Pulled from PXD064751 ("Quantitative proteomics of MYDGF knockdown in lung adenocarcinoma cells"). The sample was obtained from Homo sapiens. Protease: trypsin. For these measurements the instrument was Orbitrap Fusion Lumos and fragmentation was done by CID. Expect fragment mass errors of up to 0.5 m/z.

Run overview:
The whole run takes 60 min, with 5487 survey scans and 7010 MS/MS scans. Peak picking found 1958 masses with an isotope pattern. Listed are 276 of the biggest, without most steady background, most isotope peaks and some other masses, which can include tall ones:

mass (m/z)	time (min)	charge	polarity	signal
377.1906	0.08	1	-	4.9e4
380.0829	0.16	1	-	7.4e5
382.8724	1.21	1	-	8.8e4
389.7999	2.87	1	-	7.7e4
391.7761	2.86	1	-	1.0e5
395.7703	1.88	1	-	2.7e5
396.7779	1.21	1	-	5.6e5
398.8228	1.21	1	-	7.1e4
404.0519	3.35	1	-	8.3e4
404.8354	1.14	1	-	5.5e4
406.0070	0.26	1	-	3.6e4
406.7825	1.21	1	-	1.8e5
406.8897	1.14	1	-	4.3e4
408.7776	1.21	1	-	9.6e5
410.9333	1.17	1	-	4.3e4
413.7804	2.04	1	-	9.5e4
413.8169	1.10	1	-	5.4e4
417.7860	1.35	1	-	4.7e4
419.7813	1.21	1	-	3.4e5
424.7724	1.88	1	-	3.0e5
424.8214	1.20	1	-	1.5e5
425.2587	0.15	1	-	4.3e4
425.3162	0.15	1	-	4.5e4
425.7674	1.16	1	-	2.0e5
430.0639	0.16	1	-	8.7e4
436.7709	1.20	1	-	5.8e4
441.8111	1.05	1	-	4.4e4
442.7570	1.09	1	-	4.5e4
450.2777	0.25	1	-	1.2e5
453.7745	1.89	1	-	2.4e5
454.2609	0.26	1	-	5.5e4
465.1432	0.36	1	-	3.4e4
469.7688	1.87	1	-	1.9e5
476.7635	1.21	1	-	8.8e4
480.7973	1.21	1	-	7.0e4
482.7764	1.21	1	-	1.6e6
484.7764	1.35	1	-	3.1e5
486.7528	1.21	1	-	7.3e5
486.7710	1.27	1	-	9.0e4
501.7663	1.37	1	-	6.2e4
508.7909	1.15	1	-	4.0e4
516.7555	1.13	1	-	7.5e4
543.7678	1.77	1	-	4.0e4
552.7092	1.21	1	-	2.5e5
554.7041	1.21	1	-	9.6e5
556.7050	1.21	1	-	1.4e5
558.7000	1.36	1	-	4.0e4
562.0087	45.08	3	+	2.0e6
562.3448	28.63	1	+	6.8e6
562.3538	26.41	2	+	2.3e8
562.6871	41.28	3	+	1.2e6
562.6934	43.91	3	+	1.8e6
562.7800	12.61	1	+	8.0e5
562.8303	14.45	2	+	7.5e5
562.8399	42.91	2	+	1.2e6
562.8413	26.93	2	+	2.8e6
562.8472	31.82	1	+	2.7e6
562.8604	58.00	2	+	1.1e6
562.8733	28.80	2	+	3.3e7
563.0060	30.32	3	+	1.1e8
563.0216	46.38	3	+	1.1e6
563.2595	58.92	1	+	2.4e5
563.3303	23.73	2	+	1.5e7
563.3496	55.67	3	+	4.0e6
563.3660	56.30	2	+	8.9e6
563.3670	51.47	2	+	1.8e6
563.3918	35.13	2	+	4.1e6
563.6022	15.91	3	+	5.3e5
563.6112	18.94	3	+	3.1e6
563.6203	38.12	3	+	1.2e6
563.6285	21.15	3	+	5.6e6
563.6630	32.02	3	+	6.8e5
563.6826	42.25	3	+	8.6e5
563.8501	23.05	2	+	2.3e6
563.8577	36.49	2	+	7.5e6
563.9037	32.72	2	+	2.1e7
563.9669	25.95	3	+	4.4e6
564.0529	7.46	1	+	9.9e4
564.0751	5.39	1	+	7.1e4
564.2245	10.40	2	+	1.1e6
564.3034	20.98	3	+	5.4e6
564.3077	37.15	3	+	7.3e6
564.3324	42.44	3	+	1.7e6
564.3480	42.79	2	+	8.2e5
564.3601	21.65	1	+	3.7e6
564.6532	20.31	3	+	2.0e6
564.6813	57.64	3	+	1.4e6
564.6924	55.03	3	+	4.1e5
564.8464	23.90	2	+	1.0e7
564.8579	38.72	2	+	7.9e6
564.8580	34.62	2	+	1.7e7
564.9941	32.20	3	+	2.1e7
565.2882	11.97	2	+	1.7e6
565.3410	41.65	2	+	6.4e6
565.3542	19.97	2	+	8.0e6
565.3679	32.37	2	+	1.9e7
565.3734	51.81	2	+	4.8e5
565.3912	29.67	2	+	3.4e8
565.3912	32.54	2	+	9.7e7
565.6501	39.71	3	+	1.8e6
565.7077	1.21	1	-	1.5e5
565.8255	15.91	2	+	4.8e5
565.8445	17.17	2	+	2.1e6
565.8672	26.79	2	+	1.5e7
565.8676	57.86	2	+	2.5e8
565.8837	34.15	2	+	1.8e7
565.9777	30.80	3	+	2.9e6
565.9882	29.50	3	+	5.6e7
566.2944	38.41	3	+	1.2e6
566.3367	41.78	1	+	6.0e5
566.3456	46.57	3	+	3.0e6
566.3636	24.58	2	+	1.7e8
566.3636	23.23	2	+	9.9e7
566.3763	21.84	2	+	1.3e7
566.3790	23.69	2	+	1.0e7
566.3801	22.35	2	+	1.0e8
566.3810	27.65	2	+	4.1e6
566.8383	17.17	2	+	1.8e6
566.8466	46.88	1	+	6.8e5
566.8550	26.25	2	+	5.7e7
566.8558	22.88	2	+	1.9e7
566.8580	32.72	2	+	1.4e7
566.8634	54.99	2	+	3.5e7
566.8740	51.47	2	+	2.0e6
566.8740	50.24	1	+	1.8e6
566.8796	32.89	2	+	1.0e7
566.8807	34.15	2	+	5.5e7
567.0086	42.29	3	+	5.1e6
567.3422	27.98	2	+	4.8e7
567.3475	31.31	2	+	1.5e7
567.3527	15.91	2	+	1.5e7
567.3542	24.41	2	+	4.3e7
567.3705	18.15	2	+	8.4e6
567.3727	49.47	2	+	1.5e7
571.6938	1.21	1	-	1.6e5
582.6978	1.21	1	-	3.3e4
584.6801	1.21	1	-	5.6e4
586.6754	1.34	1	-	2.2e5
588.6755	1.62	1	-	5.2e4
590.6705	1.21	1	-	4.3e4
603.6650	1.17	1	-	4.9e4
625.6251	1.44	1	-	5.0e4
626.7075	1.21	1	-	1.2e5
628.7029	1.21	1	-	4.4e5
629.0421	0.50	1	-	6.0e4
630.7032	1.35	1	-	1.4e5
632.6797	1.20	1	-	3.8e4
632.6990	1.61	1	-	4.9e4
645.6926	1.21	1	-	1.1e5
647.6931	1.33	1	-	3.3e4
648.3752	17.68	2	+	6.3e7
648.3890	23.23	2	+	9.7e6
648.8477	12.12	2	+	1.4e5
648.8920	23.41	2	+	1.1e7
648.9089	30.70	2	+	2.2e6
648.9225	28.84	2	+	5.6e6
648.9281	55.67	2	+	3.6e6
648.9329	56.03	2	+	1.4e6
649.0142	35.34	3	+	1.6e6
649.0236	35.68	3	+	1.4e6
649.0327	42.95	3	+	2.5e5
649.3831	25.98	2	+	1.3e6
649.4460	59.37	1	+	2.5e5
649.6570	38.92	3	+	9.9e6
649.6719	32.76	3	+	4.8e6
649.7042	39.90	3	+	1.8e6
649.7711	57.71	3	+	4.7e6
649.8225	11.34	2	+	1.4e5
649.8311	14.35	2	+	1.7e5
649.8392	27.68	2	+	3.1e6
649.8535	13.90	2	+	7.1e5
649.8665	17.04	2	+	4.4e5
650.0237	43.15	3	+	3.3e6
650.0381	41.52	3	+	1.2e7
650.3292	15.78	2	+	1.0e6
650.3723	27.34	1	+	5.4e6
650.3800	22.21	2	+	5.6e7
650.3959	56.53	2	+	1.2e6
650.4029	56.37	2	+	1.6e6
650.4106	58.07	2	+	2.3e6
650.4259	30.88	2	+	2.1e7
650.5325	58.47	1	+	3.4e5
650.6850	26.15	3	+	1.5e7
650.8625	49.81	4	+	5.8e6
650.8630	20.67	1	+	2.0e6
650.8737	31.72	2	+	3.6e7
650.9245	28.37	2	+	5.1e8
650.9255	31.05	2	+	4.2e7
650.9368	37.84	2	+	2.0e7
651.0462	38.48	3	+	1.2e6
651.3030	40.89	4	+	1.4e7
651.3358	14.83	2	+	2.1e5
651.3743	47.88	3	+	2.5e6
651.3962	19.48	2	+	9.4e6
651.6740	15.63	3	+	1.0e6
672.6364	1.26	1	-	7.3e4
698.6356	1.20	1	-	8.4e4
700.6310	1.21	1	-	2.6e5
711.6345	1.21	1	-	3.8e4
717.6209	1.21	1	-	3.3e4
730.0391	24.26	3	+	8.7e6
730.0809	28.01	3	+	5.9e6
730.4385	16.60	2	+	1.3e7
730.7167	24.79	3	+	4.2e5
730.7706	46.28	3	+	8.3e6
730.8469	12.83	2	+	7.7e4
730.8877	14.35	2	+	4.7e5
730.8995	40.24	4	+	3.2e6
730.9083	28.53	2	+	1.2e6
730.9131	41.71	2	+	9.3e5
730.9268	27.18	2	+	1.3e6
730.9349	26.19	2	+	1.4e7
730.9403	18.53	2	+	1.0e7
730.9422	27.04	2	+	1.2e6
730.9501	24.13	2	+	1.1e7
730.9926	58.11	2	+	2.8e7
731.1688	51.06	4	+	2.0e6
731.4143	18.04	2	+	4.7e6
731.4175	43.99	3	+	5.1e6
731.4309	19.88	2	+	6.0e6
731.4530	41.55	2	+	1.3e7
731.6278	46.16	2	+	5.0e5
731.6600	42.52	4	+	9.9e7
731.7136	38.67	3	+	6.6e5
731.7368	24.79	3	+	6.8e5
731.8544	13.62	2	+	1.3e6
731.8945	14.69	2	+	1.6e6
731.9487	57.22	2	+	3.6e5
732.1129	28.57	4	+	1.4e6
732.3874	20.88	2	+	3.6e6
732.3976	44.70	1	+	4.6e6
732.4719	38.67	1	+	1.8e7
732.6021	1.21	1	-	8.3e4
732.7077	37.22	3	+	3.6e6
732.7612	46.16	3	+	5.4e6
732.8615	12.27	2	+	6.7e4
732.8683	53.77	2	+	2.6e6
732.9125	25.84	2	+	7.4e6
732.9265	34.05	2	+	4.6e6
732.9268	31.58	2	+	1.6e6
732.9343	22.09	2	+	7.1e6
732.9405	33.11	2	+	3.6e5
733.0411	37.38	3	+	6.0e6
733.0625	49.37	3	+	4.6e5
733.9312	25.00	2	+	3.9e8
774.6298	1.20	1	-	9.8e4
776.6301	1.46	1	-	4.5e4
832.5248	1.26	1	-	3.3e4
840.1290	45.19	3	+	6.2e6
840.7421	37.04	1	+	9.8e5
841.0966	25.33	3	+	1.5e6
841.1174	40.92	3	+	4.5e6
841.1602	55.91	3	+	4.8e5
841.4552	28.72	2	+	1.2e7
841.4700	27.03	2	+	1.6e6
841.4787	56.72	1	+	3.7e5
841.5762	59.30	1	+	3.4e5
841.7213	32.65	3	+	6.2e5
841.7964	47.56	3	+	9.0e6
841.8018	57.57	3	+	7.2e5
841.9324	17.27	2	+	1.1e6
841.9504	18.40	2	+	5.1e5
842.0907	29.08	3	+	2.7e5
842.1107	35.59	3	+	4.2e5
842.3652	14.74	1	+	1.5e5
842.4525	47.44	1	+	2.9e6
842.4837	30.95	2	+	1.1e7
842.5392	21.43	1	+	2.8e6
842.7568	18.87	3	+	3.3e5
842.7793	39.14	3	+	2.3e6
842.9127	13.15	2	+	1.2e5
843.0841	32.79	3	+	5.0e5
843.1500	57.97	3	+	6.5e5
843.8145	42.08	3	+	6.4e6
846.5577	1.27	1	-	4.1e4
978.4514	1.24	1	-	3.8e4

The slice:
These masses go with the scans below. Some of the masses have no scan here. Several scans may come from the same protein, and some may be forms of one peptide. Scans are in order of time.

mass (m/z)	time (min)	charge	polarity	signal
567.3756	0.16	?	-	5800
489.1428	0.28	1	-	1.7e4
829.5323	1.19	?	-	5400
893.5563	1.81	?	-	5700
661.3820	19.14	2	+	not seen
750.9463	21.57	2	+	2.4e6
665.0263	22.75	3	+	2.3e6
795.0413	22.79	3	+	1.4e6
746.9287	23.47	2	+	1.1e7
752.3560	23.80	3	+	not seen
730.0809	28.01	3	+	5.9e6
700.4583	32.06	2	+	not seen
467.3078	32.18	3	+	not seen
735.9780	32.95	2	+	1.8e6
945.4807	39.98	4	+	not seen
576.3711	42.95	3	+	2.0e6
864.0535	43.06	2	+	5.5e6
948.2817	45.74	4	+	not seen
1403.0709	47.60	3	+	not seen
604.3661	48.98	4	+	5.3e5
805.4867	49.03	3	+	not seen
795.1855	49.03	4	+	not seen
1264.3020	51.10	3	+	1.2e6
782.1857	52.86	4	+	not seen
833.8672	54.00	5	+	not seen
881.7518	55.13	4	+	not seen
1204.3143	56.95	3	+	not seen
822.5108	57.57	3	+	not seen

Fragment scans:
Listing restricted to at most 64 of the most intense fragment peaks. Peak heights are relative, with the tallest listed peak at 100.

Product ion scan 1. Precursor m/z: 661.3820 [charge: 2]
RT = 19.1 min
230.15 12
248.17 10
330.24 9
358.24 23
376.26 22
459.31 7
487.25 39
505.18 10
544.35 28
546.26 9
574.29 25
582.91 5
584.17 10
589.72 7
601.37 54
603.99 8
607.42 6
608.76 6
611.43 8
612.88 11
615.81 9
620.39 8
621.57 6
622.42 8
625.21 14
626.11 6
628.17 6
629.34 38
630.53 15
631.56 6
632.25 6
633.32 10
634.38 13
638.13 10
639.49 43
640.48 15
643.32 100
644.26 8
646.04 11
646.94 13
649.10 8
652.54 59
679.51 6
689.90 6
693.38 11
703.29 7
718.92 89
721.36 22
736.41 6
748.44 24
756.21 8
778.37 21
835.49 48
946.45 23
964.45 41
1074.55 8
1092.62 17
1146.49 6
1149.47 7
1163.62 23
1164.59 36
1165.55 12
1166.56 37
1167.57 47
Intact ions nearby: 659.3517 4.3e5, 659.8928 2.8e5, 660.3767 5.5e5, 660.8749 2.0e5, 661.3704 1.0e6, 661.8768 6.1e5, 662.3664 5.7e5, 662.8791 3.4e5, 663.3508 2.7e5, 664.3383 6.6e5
First choice: (tmt)-QESFGPAK(tmt), 0.99
From: Cdc42 effector protein 3 (CDC42EP3, Q9UKI2)
Matched peaks: y1 376.26, y3 544.35, y4 601.37, y5 748.44, y6 835.49, y7 964.45, b1 358.24, b2 487.25, b3 574.29, b4 721.36, b5 778.37, b7 946.45, b4-H2O 703.29, a1 330.24, a2 459.31, a3 546.26, a4 693.38, precursor-H2O²⁺ 652.54

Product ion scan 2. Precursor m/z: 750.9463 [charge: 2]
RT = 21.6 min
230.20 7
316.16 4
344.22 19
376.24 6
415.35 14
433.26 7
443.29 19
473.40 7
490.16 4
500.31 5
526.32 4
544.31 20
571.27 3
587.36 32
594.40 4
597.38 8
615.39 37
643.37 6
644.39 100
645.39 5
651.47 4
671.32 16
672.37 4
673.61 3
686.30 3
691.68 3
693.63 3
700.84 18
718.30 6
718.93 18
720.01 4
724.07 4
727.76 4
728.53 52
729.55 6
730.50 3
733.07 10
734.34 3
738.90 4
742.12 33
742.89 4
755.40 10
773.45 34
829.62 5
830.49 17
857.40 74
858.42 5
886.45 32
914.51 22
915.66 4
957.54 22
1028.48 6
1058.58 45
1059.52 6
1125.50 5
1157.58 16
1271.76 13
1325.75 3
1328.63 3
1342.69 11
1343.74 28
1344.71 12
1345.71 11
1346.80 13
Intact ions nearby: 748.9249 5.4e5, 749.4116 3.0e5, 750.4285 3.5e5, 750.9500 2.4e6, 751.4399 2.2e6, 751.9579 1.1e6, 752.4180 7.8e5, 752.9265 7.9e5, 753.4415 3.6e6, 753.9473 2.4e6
First choice: (tmt)-NVTAIQ(deam)GPGGK(tmt), 0.99
From: Isocitrate dehydrogenase [NAD] subunit alpha, mitochondrial (IDH3A, P50213)
Matched peaks: y1 376.24, y2 433.26, y3 490.16, y4 587.36, y5 644.39, y6 773.45, y7 886.45, y8 957.54, y9 1058.58, y10 1157.58, b1 344.22, b2 443.29, b3 544.31, b4 615.39, b5 728.53, b6 857.40, b7 914.51, b10 1125.50, y6-H2O 755.40, b3-H2O 526.32, b4-H2O 597.38, a1 316.16, a2 or y2-H2O 415.35, precursor-H2O²⁺ 742.12, y5 isotope 645.39, b5 isotope 729.55, b6 isotope 858.42, b7 isotope 915.66, y9 isotope 1059.52

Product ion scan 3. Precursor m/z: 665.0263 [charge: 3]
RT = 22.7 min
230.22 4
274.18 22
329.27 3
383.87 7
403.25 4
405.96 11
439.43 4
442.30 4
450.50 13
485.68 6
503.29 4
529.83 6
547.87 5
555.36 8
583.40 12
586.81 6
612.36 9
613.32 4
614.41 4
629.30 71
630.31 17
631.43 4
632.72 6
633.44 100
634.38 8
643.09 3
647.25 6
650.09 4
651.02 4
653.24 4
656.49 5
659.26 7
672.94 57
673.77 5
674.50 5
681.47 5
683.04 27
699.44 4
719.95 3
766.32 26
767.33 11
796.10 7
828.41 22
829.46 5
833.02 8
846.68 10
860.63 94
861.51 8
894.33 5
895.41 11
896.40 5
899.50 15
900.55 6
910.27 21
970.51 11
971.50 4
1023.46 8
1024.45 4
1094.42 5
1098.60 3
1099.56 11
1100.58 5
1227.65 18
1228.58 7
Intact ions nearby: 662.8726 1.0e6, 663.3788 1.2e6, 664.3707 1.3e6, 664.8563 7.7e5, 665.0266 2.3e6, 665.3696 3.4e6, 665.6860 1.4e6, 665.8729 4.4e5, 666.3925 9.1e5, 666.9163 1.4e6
First choice: (tmt)-VILGSEAAQQ(deam)HPEEVR, 0.65 or (tmt)-VILGSEAAQ(deam)QHPEEVR, 0.35
Localization is not certain.
From: Dipeptidyl peptidase 3 (DPP3, Q9NY33)
Matched peaks for the first candidate: y2 274.18, y3 403.25, y5 629.30, y6 766.32, y7 895.41, y8 1023.46, y9 1094.42, y9²⁺ 547.87, y10²⁺ 583.40, y13²⁺ 719.95, y15²⁺ 833.02, b1 329.27, b2 442.30, b3 555.36, b4 612.36, b5 699.44, b6 828.41, b7 899.50, b7²⁺ 450.50, b8 970.51, b9 1098.60, b10 1227.65, b11²⁺ 683.04, b13²⁺ 796.10, b14²⁺ 860.63, b15²⁺ 910.27, b5-H2O 681.47, b4 isotope 613.32, y5 isotope 630.31, y6 isotope 767.33, b6 isotope 829.46, y7 isotope 896.40, b7 isotope 900.55, b8 isotope 971.50, y8 isotope 1024.45, b10 isotope 1228.58

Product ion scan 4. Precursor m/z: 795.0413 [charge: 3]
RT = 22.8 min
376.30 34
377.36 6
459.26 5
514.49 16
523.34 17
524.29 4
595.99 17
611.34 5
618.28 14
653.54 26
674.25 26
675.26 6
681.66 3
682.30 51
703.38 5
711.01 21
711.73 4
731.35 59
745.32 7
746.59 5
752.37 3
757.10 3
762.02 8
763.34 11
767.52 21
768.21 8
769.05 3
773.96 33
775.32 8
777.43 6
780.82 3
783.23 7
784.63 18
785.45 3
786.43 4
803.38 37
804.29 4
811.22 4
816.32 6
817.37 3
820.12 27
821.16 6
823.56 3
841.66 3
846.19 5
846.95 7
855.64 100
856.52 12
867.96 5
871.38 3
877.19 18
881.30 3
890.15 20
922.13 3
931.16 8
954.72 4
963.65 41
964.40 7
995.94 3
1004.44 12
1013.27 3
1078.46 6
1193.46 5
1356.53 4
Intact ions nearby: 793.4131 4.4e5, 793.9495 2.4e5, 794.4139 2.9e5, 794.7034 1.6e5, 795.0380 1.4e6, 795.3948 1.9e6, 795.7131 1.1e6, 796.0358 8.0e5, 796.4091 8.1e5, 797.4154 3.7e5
First choice: (tmt)-LAEQAERYDDM(ox)AS(ph)AMK(tmt), 0.85 or (tmt)-LAEQAERYDDMAS(ph)AM(ox)K(tmt), 0.10
Localization is not certain.
From: 14-3-3 protein eta (YWHAH, Q04917)
Matched peaks for the first candidate: y1 376.30, y4 745.32, y5 816.32, y6 963.65, y7 1078.46, y8 1193.46, y9 1356.53, y10²⁺ 757.10, b6 871.38, b7²⁺ 514.49, b8²⁺ 595.99, b9²⁺ 653.54, b10²⁺ 711.01, b11²⁺ 784.63, b12²⁺ 820.12, b15²⁺ 1004.44, b14-H3PO4²⁺ 890.15, y1 isotope 377.36, y5 isotope 817.37

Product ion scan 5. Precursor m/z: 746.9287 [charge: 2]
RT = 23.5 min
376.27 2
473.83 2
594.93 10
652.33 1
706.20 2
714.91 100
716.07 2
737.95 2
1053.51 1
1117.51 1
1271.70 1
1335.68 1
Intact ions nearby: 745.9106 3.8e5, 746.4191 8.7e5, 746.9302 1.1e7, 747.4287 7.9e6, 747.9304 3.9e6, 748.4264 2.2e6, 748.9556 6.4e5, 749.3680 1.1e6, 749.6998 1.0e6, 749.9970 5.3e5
First choice: (ac)-M(ox)DLENK(tmt)VK(tmt), 0.90
From: Testin (TES, Q9UGI8)
Matched peaks: y1 376.27, y4²⁺ 473.83, y6²⁺ 594.93, b7 1117.51

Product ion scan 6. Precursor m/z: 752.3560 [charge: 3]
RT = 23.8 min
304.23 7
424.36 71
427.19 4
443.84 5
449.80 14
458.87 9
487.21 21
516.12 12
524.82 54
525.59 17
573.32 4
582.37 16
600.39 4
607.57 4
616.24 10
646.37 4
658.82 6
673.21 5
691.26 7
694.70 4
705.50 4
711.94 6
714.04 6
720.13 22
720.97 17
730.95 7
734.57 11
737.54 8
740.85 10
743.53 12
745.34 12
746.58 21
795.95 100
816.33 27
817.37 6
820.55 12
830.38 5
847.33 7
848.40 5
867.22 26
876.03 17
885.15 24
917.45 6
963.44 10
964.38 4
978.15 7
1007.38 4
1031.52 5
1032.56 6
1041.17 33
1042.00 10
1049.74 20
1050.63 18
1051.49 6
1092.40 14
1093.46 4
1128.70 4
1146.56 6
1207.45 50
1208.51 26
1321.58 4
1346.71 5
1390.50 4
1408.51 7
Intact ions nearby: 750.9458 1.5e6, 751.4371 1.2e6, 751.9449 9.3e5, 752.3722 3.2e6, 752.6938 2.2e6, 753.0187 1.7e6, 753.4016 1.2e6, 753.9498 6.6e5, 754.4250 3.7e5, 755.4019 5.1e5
First choice: (tmt)-AADEEAFEDNSE(-h2o)EYIRR, 0.35 or (tmt)-AADEEAFEDNSEE(-h2o)YIRR, 0.35 or (tmt)-AADEEAFEDNS(-h2o)EEYIRR, 0.20
Localization is not certain.
From: Exportin-2 (CSE1L, P55060)
Matched peaks for the first candidate: y4²⁺ 304.23, y6 847.33, y6²⁺ 424.36, y8²⁺ 524.82, y9²⁺ 582.37, y11²⁺ 720.13, y13²⁺ 820.55, y14²⁺ 885.15, y16²⁺ 978.15, b3 487.21, b4 616.24, b5 745.34, b6 816.33, b7 963.44, b8 1092.40, b9 1207.45, b10 1321.58, b11 1408.51, b16²⁺ 1041.17, y3-NH3 427.19, y6-NH3 830.38, y7-NH3 917.45, y9-H2O²⁺ 573.32, y14-H2O²⁺ 876.03, b11-H2O 1390.50, precursor-H2O³⁺ 746.58, b6 isotope 817.37, b7 isotope 964.38, b8 isotope 1093.46, b9 isotope 1208.51

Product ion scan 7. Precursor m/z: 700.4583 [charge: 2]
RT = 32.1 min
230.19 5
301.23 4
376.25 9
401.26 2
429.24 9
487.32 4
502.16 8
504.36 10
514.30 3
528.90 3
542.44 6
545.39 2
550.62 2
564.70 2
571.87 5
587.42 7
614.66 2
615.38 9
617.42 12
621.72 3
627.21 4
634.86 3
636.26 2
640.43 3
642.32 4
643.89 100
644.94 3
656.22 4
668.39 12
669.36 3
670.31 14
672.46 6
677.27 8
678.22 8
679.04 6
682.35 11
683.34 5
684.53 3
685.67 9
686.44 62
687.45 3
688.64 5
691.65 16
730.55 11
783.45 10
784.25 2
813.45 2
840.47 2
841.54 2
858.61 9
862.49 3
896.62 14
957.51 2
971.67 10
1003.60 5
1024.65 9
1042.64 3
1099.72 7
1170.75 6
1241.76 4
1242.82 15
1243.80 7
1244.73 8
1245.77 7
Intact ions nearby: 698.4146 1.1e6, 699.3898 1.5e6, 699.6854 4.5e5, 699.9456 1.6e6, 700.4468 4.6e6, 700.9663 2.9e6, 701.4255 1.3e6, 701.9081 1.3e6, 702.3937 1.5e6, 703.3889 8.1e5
First choice: (tmt)-AQLQLLQK(tmt), 0.99
From: Golgin subfamily A member 3 (GOLGA3, Q08378)
Matched peaks: y1 376.25, y2 504.36, y3 617.42, y4 730.55, y5 858.61, y6 971.67, y7 1099.72, b1 301.23, b2 429.24, b3 542.44, b4 670.31, b5 783.45, b6 896.62, b7 1024.65, y2-NH3 487.32, a2 401.26, a3 514.30, precursor-H2O²⁺ 691.65, b5 isotope 784.25

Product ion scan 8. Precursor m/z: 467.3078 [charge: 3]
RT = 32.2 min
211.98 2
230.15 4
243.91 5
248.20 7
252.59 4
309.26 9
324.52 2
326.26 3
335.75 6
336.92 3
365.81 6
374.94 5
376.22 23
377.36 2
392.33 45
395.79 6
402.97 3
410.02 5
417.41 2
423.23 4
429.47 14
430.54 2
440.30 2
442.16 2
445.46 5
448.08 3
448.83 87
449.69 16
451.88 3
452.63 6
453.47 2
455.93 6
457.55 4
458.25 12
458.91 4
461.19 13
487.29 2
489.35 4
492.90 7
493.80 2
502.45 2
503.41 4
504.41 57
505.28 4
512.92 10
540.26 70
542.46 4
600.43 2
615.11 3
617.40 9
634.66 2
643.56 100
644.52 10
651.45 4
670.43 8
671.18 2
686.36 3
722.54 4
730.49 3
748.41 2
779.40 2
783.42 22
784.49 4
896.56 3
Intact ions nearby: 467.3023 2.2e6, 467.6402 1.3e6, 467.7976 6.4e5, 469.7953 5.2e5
Same neutral mass as scan 7, at another charge and at about the same time. Recurring here: scan 7's b3, b4, b5, b6, y1, y2, y3 and y4.
First choice: (tmt)-AQLQLLQK(tmt), 0.99
From: Golgin subfamily A member 3 (GOLGA3, Q08378)
Matched peaks: y1 376.22, y2 504.41, y3 617.40, y3²⁺ 309.26, y4 730.49, y4²⁺ 365.81, b3 542.46, b4 670.43, b5 783.42, b5²⁺ 392.33, b6 896.56, b6²⁺ 448.83, b7²⁺ 512.92, b2 or y5²⁺ 429.47, y1 isotope 377.36, y2 isotope 505.28, b5 isotope 784.49

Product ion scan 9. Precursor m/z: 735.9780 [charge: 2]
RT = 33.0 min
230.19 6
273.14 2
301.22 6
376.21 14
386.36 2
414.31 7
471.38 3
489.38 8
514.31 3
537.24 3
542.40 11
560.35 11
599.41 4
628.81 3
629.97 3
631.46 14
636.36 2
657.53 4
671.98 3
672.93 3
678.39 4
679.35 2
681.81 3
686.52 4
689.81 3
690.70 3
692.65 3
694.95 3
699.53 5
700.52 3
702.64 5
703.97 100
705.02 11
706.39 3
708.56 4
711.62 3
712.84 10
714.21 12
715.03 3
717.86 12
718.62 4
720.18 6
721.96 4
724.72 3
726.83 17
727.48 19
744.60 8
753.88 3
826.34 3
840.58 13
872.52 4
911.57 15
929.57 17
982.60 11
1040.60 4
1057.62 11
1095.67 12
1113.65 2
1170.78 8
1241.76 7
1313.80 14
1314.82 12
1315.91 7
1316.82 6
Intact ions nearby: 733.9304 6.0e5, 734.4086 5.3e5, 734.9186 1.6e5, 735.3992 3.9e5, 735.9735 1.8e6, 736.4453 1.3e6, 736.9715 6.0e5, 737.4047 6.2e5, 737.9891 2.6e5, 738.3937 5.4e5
First choice: (tmt)-ALQGQLAALK(tmt), 0.99
From: Centrosomal protein of 104 kDa (CEP104, O60308)
Matched peaks: y1 376.21, y2 489.38, y3 560.35, y4 631.46, y5 744.60, y6 872.52, y7 929.57, y8 1057.62, y9 1170.78, b1 301.22, b2 414.31, b3 542.40, b4 599.41, b6 840.58, b7 911.57, b8 982.60, b9 1095.67, y2-H2O 471.38, y8-NH3 1040.60, a1 273.14, a2 386.36, a3 514.31, a5 699.53, precursor-H2O²⁺ 726.83

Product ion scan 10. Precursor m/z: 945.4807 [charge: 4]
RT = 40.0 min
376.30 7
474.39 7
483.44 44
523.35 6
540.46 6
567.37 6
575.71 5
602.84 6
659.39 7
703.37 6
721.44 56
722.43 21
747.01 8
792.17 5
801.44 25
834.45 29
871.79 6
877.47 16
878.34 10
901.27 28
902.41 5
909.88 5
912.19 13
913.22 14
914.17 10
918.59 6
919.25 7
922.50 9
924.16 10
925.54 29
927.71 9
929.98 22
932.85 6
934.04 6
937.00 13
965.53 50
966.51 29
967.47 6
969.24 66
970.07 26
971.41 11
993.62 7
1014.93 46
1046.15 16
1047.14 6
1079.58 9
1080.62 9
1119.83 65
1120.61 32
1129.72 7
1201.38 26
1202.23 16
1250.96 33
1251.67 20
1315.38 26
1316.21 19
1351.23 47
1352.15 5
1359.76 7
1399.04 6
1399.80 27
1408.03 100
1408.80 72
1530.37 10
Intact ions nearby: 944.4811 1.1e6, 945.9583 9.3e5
First choice: (tmt)-IGTAEPDYGALYEGRNPGFYVEANPM(ox)PTFK(tmt), 0.90
From: 1-phosphatidylinositol 4,5-bisphosphate phosphodiesterase gamma-1 (PLCG1, P19174)
Matched peaks: y1 376.30, y2 523.35, y4 721.44, y6 965.53, y7 1079.58, y7²⁺ 540.46, y8²⁺ 575.71, b15²⁺ 912.19, b16²⁺ 969.24, b18²⁺ 1046.15, b19²⁺ 1119.83, b20²⁺ 1201.38, b21²⁺ 1250.96, b22²⁺ 1315.38, b24²⁺ 1408.03, y4-H2O 703.37, y6²⁺ or b3-H2O 483.44, y4 isotope 722.43, y6 isotope 966.51

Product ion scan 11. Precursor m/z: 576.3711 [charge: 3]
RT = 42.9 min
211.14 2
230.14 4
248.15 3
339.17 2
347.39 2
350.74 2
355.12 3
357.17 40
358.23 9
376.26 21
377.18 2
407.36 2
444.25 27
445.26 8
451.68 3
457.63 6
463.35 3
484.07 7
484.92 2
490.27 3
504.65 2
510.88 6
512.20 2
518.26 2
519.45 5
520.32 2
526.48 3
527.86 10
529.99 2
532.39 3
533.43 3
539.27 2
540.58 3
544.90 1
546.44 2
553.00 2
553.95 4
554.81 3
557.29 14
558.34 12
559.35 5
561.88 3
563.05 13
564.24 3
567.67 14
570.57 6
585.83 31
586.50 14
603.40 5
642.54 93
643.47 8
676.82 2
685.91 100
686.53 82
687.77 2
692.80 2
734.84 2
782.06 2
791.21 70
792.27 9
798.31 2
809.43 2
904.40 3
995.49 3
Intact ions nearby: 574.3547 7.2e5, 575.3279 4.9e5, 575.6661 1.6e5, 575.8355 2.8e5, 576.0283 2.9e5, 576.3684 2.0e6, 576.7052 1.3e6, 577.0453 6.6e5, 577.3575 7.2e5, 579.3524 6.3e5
First choice: (tmt)-IM(ox)IPLK(tmt)ISPLQ, 0.99
From: Protein NipSnap homolog 1 (NIPSNAP1, Q9BPW8)
Matched peaks: y3 357.17, y4 444.25, y5 557.29, y8²⁺ 563.05, b2 490.27, b3 603.40, b5²⁺ 407.36, b6²⁺ 585.83, b7²⁺ 642.54, b8²⁺ 685.91, b10²⁺ 791.21, y3-H2O 339.17, y3 isotope 358.23, y4 isotope 445.26

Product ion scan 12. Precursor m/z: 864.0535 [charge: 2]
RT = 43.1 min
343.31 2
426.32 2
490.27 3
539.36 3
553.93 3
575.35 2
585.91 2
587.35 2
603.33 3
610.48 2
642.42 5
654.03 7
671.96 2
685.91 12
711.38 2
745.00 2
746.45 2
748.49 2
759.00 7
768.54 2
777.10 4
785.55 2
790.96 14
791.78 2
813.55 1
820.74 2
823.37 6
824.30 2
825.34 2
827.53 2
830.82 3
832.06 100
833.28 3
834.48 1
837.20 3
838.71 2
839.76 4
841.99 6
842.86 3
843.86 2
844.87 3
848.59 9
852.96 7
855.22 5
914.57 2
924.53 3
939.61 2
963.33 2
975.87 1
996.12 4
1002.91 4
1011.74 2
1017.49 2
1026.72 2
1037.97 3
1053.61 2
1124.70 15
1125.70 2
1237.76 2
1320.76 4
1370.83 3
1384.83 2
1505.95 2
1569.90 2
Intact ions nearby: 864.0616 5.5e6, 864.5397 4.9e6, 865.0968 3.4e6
Same neutral mass as scan 11, in a different charge state and at about the same time. The peaks in common include scan 11's b2, b3, b8²⁺ and b10²⁺.
First choice: (tmt)-IM(ox)IPLK(tmt)ISPLQ, 0.99
From: Protein NipSnap homolog 1 (NIPSNAP1, Q9BPW8)
Matched peaks: y8 1124.70, y9 1237.76, b1 343.31, b2 490.27, b3 603.33, b8 1370.83, b8²⁺ 685.91, b10²⁺ 790.96, y5-H2O 539.36, a3 575.35, precursor-H2O²⁺ 855.22, y8 isotope 1125.70

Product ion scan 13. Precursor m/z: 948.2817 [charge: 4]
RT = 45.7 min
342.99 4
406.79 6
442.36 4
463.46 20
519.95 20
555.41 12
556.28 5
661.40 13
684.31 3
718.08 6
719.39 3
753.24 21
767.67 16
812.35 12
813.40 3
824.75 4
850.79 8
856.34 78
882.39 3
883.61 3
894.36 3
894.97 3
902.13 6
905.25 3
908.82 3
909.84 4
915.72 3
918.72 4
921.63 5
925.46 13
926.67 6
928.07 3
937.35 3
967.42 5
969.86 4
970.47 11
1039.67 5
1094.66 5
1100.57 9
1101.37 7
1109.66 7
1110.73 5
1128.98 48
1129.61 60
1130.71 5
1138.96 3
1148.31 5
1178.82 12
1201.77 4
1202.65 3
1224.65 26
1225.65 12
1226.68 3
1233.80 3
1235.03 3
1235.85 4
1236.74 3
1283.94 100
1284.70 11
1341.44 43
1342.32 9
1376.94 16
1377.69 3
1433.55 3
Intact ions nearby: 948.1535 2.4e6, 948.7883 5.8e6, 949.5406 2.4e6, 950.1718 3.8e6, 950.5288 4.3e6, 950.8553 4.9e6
First choice: (tmt)-LVNQQLLADPLVPPQLTIK(tmt)DFYM(ox)TDSISR, 0.90
From: NADH-ubiquinone oxidoreductase 75 kDa subunit, mitochondrial (NDUFS1, P28331)
Matched peaks: y17²⁺ 1128.98, y17³⁺ 753.24, y18²⁺ 1178.82, y20²⁺ 1283.94, y20³⁺ 856.34, y21²⁺ 1341.44, y22²⁺ 1376.94, b2 442.36, b4 684.31, b5 812.35, b6 925.46, b6²⁺ 463.46, b7²⁺ 519.95, b8 1109.66, b8²⁺ 555.41, b9 1224.65, b12²⁺ 767.67, y8-H2O 970.47, b10²⁺ or y6-NH3 661.40, b5 isotope 813.40, b8 isotope 1110.73, b9 isotope 1225.65

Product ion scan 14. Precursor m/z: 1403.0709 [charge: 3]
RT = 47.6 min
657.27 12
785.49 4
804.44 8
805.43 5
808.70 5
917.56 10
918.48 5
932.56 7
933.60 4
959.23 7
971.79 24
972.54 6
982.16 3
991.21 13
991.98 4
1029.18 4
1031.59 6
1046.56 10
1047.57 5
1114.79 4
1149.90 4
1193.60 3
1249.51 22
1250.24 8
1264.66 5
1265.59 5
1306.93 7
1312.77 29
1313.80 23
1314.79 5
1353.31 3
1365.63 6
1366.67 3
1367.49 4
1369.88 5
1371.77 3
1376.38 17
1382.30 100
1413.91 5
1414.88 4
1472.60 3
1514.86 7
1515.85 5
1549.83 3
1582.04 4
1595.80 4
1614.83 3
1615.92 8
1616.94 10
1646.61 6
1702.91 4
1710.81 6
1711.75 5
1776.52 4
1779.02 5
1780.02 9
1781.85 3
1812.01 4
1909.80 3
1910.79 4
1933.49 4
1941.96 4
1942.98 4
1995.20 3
First choice: (tmt)-INEAFIEM(ox)ATTEDAQAAVDYYTTTPALVFGK(tmt)PVR, 0.99
From: Matrin-3 (MATR3, P43243)
Matched peaks: y5 785.49, y6 932.56, y7 1031.59, y10 1312.77, y11 1413.91, y12 1514.86, y13 1615.92, y14 1779.02, y15 1941.96, y15²⁺ 971.79, y16²⁺ 1029.18, y21²⁺ 1249.51, b4 657.27, b5 804.44, b6 917.56, b7 1046.56, b8 1193.60, b9 1264.66, b10 1365.63, b12 1595.80, b13 1710.81, b14 1781.85, b15 1909.80, b16²⁺ 991.21, b5 isotope 805.43, b6 isotope 918.48, y6 isotope 933.60, b7 isotope 1047.57, y10 isotope 1313.80, b10 isotope 1366.67, y11 isotope 1414.88, y12 isotope 1515.85, y13 isotope 1616.94, b15 isotope 1910.79, y15 isotope 1942.98

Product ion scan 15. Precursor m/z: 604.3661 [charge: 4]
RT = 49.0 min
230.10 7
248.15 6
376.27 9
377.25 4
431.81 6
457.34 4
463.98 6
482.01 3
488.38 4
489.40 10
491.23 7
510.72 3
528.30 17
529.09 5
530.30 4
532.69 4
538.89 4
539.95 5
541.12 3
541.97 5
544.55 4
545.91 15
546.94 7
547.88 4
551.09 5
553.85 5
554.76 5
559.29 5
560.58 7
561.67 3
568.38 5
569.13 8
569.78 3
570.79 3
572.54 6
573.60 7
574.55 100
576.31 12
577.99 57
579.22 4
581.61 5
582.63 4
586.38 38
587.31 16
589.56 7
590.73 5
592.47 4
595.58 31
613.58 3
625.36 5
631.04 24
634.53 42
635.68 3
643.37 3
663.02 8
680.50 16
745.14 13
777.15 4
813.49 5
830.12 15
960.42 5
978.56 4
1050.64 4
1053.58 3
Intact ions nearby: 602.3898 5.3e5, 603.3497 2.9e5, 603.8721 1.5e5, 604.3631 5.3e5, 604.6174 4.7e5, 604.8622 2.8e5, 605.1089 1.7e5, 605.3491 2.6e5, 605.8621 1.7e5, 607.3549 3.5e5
First choice: (tmt)-LAQTLGLEVLGDIPLHLNIR, 0.99
From: Iron-sulfur cluster transfer protein NUBPL (NUBPL, Q8TB37)
Matched peaks: y9²⁺ 545.91, y10²⁺ 574.55, y11²⁺ 631.04, y12²⁺ 680.50, y13²⁺ 745.14, y15²⁺ 830.12, b4 643.37, b6 813.49, b8²⁺ 528.30, b9²⁺ 577.99, b10²⁺ 634.53, b11²⁺ 663.02

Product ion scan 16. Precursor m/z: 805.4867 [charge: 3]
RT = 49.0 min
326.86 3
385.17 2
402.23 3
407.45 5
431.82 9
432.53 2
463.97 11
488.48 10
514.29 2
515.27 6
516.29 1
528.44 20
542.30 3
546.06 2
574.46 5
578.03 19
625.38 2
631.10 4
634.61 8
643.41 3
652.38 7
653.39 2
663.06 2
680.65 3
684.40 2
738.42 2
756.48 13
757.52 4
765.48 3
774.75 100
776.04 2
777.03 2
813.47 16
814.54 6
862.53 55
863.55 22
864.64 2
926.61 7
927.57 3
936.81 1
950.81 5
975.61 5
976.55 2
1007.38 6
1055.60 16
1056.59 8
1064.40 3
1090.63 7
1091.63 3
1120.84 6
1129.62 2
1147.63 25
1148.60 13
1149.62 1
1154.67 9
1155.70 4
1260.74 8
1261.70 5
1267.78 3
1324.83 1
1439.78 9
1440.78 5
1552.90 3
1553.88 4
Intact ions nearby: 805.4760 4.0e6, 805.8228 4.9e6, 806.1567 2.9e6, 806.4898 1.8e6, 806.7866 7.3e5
Same neutral mass as scan 15, at another charge and at about the same time. Recurring here: that scan's b6, b8²⁺, b9²⁺, b10²⁺, b11²⁺, y10²⁺, y11²⁺ and y12²⁺.
First choice: (tmt)-LAQTLGLEVLGDIPLHLNIR, 0.99
From: Iron-sulfur cluster transfer protein NUBPL (NUBPL, Q8TB37)
Matched peaks: y3 402.23, y4 515.27, y5 652.38, y5²⁺ 326.86, y6 765.48, y7 862.53, y7²⁺ 431.82, y8 975.61, y8²⁺ 488.48, y9 1090.63, y10 1147.63, y10²⁺ 574.46, y11 1260.74, y11²⁺ 631.10, y12²⁺ 680.65, b3 542.30, b4 643.41, b5 756.48, b6 813.47, b7 926.61, b7²⁺ 463.97, b8 1055.60, b8²⁺ 528.44, b9 1154.67, b9²⁺ 578.03, b10 1267.78, b10²⁺ 634.61, b11 1324.83, b11²⁺ 663.06, b12 1439.78, b13 1552.90, b16²⁺ 950.81, b17²⁺ 1007.38, b18²⁺ 1064.40, b19²⁺ 1120.84, a3 514.29, y4 isotope 516.29, y5 isotope 653.39, b5 isotope 757.52, b6 isotope 814.54, y7 isotope 863.55, b7 isotope 927.57, y8 isotope 976.55, b8 isotope 1056.59, y9 isotope 1091.63, y10 isotope 1148.60, b9 isotope 1155.70, y11 isotope 1261.70, b12 isotope 1440.78, b13 isotope 1553.88

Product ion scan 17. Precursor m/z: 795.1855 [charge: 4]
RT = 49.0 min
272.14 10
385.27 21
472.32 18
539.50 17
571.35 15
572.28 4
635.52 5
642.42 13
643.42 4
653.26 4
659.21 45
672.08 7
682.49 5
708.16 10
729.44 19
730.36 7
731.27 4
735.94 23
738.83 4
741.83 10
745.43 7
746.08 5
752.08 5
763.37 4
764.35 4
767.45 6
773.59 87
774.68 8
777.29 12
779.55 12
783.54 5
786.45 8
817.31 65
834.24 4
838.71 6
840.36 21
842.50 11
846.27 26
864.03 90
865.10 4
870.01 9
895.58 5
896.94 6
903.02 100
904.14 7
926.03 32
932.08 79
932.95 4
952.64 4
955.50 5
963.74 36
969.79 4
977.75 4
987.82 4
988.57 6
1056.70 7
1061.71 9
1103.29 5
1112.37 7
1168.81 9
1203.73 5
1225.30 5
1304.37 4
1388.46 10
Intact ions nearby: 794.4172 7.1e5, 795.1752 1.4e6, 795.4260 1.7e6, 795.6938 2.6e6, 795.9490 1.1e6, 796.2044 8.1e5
First choice: (tmt)-VTGQHPEVPPAFWNNAFTLLSAVSLPR, 0.99
From: Nucleolar complex protein 4 homolog (NOC4L, Q9BVI4)
Matched peaks: y2 272.14, y3 385.27, y4 472.32, y5 571.35, y6 642.42, y7 729.44, y8 842.50, y9 955.50, y10 1056.70, y11 1203.73, y14²⁺ 752.08, b8²⁺ 539.50, b11²⁺ 672.08, b12²⁺ 745.43, b14²⁺ 895.58, b15²⁺ 952.64, b17²⁺ 1061.71, b19²⁺ 1168.81, b20²⁺ 1225.30, b22²⁺ 1304.37, b24-H2O²⁺ 1388.46, y5 isotope 572.28, y6 isotope 643.42, y7 isotope 730.36

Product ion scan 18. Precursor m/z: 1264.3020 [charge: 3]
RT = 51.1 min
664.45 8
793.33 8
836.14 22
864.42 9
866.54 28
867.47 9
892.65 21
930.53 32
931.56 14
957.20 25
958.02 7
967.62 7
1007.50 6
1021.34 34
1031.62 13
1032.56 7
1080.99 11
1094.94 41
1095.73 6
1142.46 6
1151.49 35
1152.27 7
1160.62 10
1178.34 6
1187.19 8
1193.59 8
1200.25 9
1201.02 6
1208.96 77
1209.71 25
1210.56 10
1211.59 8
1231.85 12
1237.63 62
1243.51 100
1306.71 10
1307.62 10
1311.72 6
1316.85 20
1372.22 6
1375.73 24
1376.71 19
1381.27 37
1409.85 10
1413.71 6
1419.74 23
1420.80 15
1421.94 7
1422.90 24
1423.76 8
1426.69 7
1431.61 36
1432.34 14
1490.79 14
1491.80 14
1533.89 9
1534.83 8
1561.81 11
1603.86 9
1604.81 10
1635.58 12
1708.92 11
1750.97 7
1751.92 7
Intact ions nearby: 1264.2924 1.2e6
First choice: (tmt)-ASFEEASNQLINHIEQFLDTNETPYFM(ox)K(tmt), 0.99
From: X-ray repair cross-complementing protein 5 (XRCC5, P13010)
Matched peaks: y5 930.53, y6 1031.62, y7 1160.62, y9 1375.73, y10 1490.79, y11 1603.86, y12 1750.97, y18²⁺ 1243.51, b4 664.45, b5 793.33, b6 864.42, b9 1193.59, b10 1306.71, b11 1419.74, b12 1533.89, b13²⁺ 836.14, b14²⁺ 892.65, b15²⁺ 957.20, b16²⁺ 1021.34, b17²⁺ 1094.94, b18²⁺ 1151.49, b19²⁺ 1208.96, b23²⁺ 1431.61, y5 isotope 931.56, y6 isotope 1032.56, b10 isotope 1307.62, y9 isotope 1376.71, b12 isotope 1534.83, y11 isotope 1604.81, y12 isotope 1751.92

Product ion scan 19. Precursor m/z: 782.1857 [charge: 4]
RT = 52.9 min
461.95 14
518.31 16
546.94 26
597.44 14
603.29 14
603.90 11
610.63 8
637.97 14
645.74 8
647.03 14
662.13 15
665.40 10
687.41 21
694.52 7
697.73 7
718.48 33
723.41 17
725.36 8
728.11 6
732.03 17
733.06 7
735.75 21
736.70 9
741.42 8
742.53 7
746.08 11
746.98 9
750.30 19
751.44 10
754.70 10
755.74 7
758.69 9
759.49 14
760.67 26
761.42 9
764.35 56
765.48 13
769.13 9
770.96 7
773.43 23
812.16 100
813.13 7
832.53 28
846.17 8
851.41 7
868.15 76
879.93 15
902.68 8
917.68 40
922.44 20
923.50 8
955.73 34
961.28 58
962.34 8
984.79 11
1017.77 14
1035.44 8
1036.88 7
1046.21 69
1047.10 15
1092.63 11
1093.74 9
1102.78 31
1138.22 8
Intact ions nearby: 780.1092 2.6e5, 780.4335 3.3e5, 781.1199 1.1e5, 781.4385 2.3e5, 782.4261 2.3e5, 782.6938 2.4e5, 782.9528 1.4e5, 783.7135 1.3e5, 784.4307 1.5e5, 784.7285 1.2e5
First choice: (tmt)-GYTNWAIGLSVADLIESM(ox)LK(tmt)NLSR, 0.99
From: L-lactate dehydrogenase B chain (LDHB, P07195)
Matched peaks: y8²⁺ 597.44, y10²⁺ 718.48, y12²⁺ 832.53, y13²⁺ 868.15, y14²⁺ 917.68, y15²⁺ 961.28, y16²⁺ 1017.77, y17²⁺ 1046.21, y18²⁺ 1102.78, y19²⁺ 1138.22, b4 665.40, b5 851.41, b6 922.44, b7 1035.44, b8 1092.63, b12²⁺ 732.03, b14²⁺ 846.17, b15²⁺ 902.68, b6 isotope 923.50, b8 isotope 1093.74

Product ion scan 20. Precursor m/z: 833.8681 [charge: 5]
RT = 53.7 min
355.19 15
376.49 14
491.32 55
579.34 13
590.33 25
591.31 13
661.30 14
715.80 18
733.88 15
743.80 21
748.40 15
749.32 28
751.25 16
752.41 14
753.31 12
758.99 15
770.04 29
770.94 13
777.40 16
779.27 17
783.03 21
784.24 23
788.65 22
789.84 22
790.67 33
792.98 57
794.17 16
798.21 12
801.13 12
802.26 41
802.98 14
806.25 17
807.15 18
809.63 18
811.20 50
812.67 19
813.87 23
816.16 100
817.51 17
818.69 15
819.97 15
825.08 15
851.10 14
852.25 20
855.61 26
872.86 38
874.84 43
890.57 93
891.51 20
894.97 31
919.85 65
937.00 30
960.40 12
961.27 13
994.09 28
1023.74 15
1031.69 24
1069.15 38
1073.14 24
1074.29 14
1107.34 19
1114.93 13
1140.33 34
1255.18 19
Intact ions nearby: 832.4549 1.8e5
First choice: none found

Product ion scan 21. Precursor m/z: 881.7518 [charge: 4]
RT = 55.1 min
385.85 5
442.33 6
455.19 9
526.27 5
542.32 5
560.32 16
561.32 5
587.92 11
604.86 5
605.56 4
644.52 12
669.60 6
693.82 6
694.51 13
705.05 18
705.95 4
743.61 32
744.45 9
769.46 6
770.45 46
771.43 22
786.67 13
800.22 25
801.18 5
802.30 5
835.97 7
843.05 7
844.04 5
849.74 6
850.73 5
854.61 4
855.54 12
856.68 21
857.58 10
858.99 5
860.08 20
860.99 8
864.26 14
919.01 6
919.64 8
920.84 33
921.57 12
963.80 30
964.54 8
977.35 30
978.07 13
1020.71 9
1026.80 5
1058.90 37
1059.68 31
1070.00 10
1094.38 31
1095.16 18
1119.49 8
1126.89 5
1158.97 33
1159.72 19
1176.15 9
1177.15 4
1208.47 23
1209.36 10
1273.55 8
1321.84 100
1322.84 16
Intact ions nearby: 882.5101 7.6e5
First choice: (tmt)-AASTPLLPEVEAYLQLLVVIFM(ox)M(ox)NSK(tmt)R, 0.99
From: 26S proteasome non-ATPase regulatory subunit 3 (PSMD3, O43242)
Matched peaks: y7²⁺ 587.92, y8²⁺ 644.52, y9²⁺ 693.82, y10²⁺ 743.61, y12²⁺ 856.68, y13²⁺ 920.84, y14²⁺ 977.35, y15²⁺ 1058.90, y16²⁺ 1094.38, y17²⁺ 1158.97, y21³⁺ 919.01, b4 560.32, b6 770.45, b12²⁺ 705.05, b13²⁺ 786.67, b16²⁺ 963.80, b18²⁺ 1070.00, b19²⁺ 1119.49, b20²⁺ 1176.15, b4-H2O 542.32, a7 855.54, y18²⁺ or b10 1208.47, b4 isotope 561.32, b6 isotope 771.43

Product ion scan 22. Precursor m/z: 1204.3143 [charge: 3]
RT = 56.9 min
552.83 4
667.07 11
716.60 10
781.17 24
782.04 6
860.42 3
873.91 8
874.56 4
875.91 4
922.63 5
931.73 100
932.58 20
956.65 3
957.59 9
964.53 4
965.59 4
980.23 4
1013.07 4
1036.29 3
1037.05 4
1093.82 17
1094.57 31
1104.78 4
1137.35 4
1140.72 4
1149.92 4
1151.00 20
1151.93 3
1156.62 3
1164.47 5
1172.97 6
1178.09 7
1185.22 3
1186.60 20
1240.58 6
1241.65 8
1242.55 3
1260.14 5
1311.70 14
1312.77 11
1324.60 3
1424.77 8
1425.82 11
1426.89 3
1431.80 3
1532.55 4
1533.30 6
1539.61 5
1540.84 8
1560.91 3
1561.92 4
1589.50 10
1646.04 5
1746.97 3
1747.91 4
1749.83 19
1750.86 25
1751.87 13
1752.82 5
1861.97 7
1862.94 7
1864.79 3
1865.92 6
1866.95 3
First choice: (tmt)-SIK(tmt)ETSVEVEWDPLDIAFETWEIIFR, 0.99
From: Tenascin (TNC, P24821)
Matched peaks: y7 964.53, y9 1240.58, y10 1311.70, y11 1424.77, y14 1749.83, b6 1104.78, b6²⁺ 552.83, b8²⁺ 667.07, b9 1431.80, b9²⁺ 716.60, b10 1560.91, b10²⁺ 781.17, b11 1746.97, b12 1861.97, b12²⁺ 931.73, b13²⁺ 980.23, b15²⁺ 1094.57, b16²⁺ 1151.00, b17²⁺ or b7-NH3 1186.60, y10 isotope 1312.77, y14 isotope 1750.86, b12 isotope 1862.94

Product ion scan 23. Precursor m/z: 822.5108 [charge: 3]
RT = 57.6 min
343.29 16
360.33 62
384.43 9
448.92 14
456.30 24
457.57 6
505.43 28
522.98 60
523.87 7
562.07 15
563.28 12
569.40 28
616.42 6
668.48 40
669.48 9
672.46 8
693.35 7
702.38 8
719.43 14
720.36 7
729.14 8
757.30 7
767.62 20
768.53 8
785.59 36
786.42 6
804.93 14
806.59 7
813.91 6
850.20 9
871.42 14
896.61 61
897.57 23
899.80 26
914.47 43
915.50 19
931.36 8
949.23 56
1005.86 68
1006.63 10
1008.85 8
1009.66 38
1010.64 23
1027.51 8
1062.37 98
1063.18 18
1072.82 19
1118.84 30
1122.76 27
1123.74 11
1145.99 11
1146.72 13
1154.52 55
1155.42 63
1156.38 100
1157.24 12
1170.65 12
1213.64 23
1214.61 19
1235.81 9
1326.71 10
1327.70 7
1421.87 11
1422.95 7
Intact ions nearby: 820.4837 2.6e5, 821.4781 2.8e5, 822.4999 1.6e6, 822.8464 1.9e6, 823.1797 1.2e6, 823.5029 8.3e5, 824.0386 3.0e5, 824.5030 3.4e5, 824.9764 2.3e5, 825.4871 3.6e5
First choice: (tmt)-LLIVVELLLGEIPDRLQFR, 0.99
From: 26S proteasome non-ATPase regulatory subunit 3 (PSMD3, O43242)
Matched peaks: y4 563.28, y5 719.43, y5²⁺ 360.33, y7 931.36, y8²⁺ 522.98, y11²⁺ 672.46, y12²⁺ 729.14, y13²⁺ 785.59, y14²⁺ 850.20, y15²⁺ 899.80, y16²⁺ 949.23, y17²⁺ 1005.86, y18²⁺ 1062.37, b1 343.29, b2 456.30, b3 569.40, b4 668.48, b5 767.62, b5²⁺ 384.43, b6 896.61, b7 1009.66, b7²⁺ 505.43, b8 1122.76, b8²⁺ 562.07, b9 1235.81, b11 1421.87, b16²⁺ 1008.85, b17²⁺ 1072.82, y7-NH3 914.47, y8-NH3 1027.51, y10-NH3 1213.64, y11-NH3 1326.71, y11³⁺ or b6²⁺ 448.92, b4 isotope 669.48, y5 isotope 720.36, b5 isotope 768.53, b6 isotope 897.57, y7-NH3 isotope 915.50, b7 isotope 1010.64, b8 isotope 1123.74, y10-NH3 isotope 1214.61, y11-NH3 isotope 1327.70, b11 isotope 1422.95

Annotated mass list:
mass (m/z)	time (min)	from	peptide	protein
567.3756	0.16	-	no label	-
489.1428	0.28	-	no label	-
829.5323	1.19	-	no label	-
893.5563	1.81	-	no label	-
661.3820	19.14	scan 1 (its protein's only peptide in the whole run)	(tmt)-QESFGPAK(tmt)	CDC42EP3 (rests on one peptide)
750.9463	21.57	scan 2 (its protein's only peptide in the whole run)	(tmt)-NVTAIQ(deam)GPGGK(tmt)	IDH3A (rests on one peptide)
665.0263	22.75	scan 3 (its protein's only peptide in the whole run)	(tmt)-VILGSEAAQQ(deam)HPEEVR (site uncertain)	DPP3 (rests on one peptide)
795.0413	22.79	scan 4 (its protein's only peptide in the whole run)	(tmt)-LAEQAERYDDM(ox)AS(ph)AMK(tmt) (site uncertain)	YWHAH (rests on one peptide)
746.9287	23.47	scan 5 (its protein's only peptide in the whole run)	(ac)-M(ox)DLENK(tmt)VK(tmt)	TES (rests on one peptide)
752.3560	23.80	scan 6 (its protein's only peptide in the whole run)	(tmt)-AADEEAFEDNSE(-h2o)EYIRR (site uncertain)	CSE1L (rests on one peptide)
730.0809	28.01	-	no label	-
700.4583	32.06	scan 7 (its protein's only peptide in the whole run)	(tmt)-AQLQLLQK(tmt)	GOLGA3 (rests on one peptide)
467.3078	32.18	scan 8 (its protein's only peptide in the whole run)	(tmt)-AQLQLLQK(tmt)	GOLGA3 (rests on one peptide)
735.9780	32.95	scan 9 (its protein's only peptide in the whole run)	(tmt)-ALQGQLAALK(tmt)	CEP104 (rests on one peptide)
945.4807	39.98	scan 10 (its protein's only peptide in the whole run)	(tmt)-IGTAEPDYGALYEGRNPGFYVEANPM(ox)PTFK(tmt)	PLCG1 (rests on one peptide)
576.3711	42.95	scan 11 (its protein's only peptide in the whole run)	(tmt)-IM(ox)IPLK(tmt)ISPLQ	NIPSNAP1 (rests on one peptide)
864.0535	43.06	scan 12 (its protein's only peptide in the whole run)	(tmt)-IM(ox)IPLK(tmt)ISPLQ	NIPSNAP1 (rests on one peptide)
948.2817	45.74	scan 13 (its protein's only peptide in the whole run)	(tmt)-LVNQQLLADPLVPPQLTIK(tmt)DFYM(ox)TDSISR	NDUFS1 (rests on one peptide)
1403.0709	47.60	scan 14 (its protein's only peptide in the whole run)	(tmt)-INEAFIEM(ox)ATTEDAQAAVDYYTTTPALVFGK(tmt)PVR	MATR3 (rests on one peptide)
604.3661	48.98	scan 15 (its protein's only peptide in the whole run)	(tmt)-LAQTLGLEVLGDIPLHLNIR	NUBPL (rests on one peptide)
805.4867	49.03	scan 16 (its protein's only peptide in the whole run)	(tmt)-LAQTLGLEVLGDIPLHLNIR	NUBPL (rests on one peptide)
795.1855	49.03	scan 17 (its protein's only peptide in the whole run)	(tmt)-VTGQHPEVPPAFWNNAFTLLSAVSLPR	NOC4L (rests on one peptide)
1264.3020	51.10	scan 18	(tmt)-ASFEEASNQLINHIEQFLDTNETPYFM(ox)K(tmt)	XRCC5
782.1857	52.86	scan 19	(tmt)-GYTNWAIGLSVADLIESM(ox)LK(tmt)NLSR	LDHB
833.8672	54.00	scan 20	no label	-
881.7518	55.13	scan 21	(tmt)-AASTPLLPEVEAYLQLLVVIFM(ox)M(ox)NSK(tmt)R	PSMD3
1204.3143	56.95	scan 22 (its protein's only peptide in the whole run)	(tmt)-SIK(tmt)ETSVEVEWDPLDIAFETWEIIFR	TNC (rests on one peptide)
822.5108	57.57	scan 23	(tmt)-LLIVVELLLGEIPDRLQFR	PSMD3

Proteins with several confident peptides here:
- Scans 21 and 23: 2 peptides of 26S proteasome non-ATPase regulatory subunit 3 (PSMD3, O43242). These scans cover residues 154-180 and 331-349 of its 534 residues.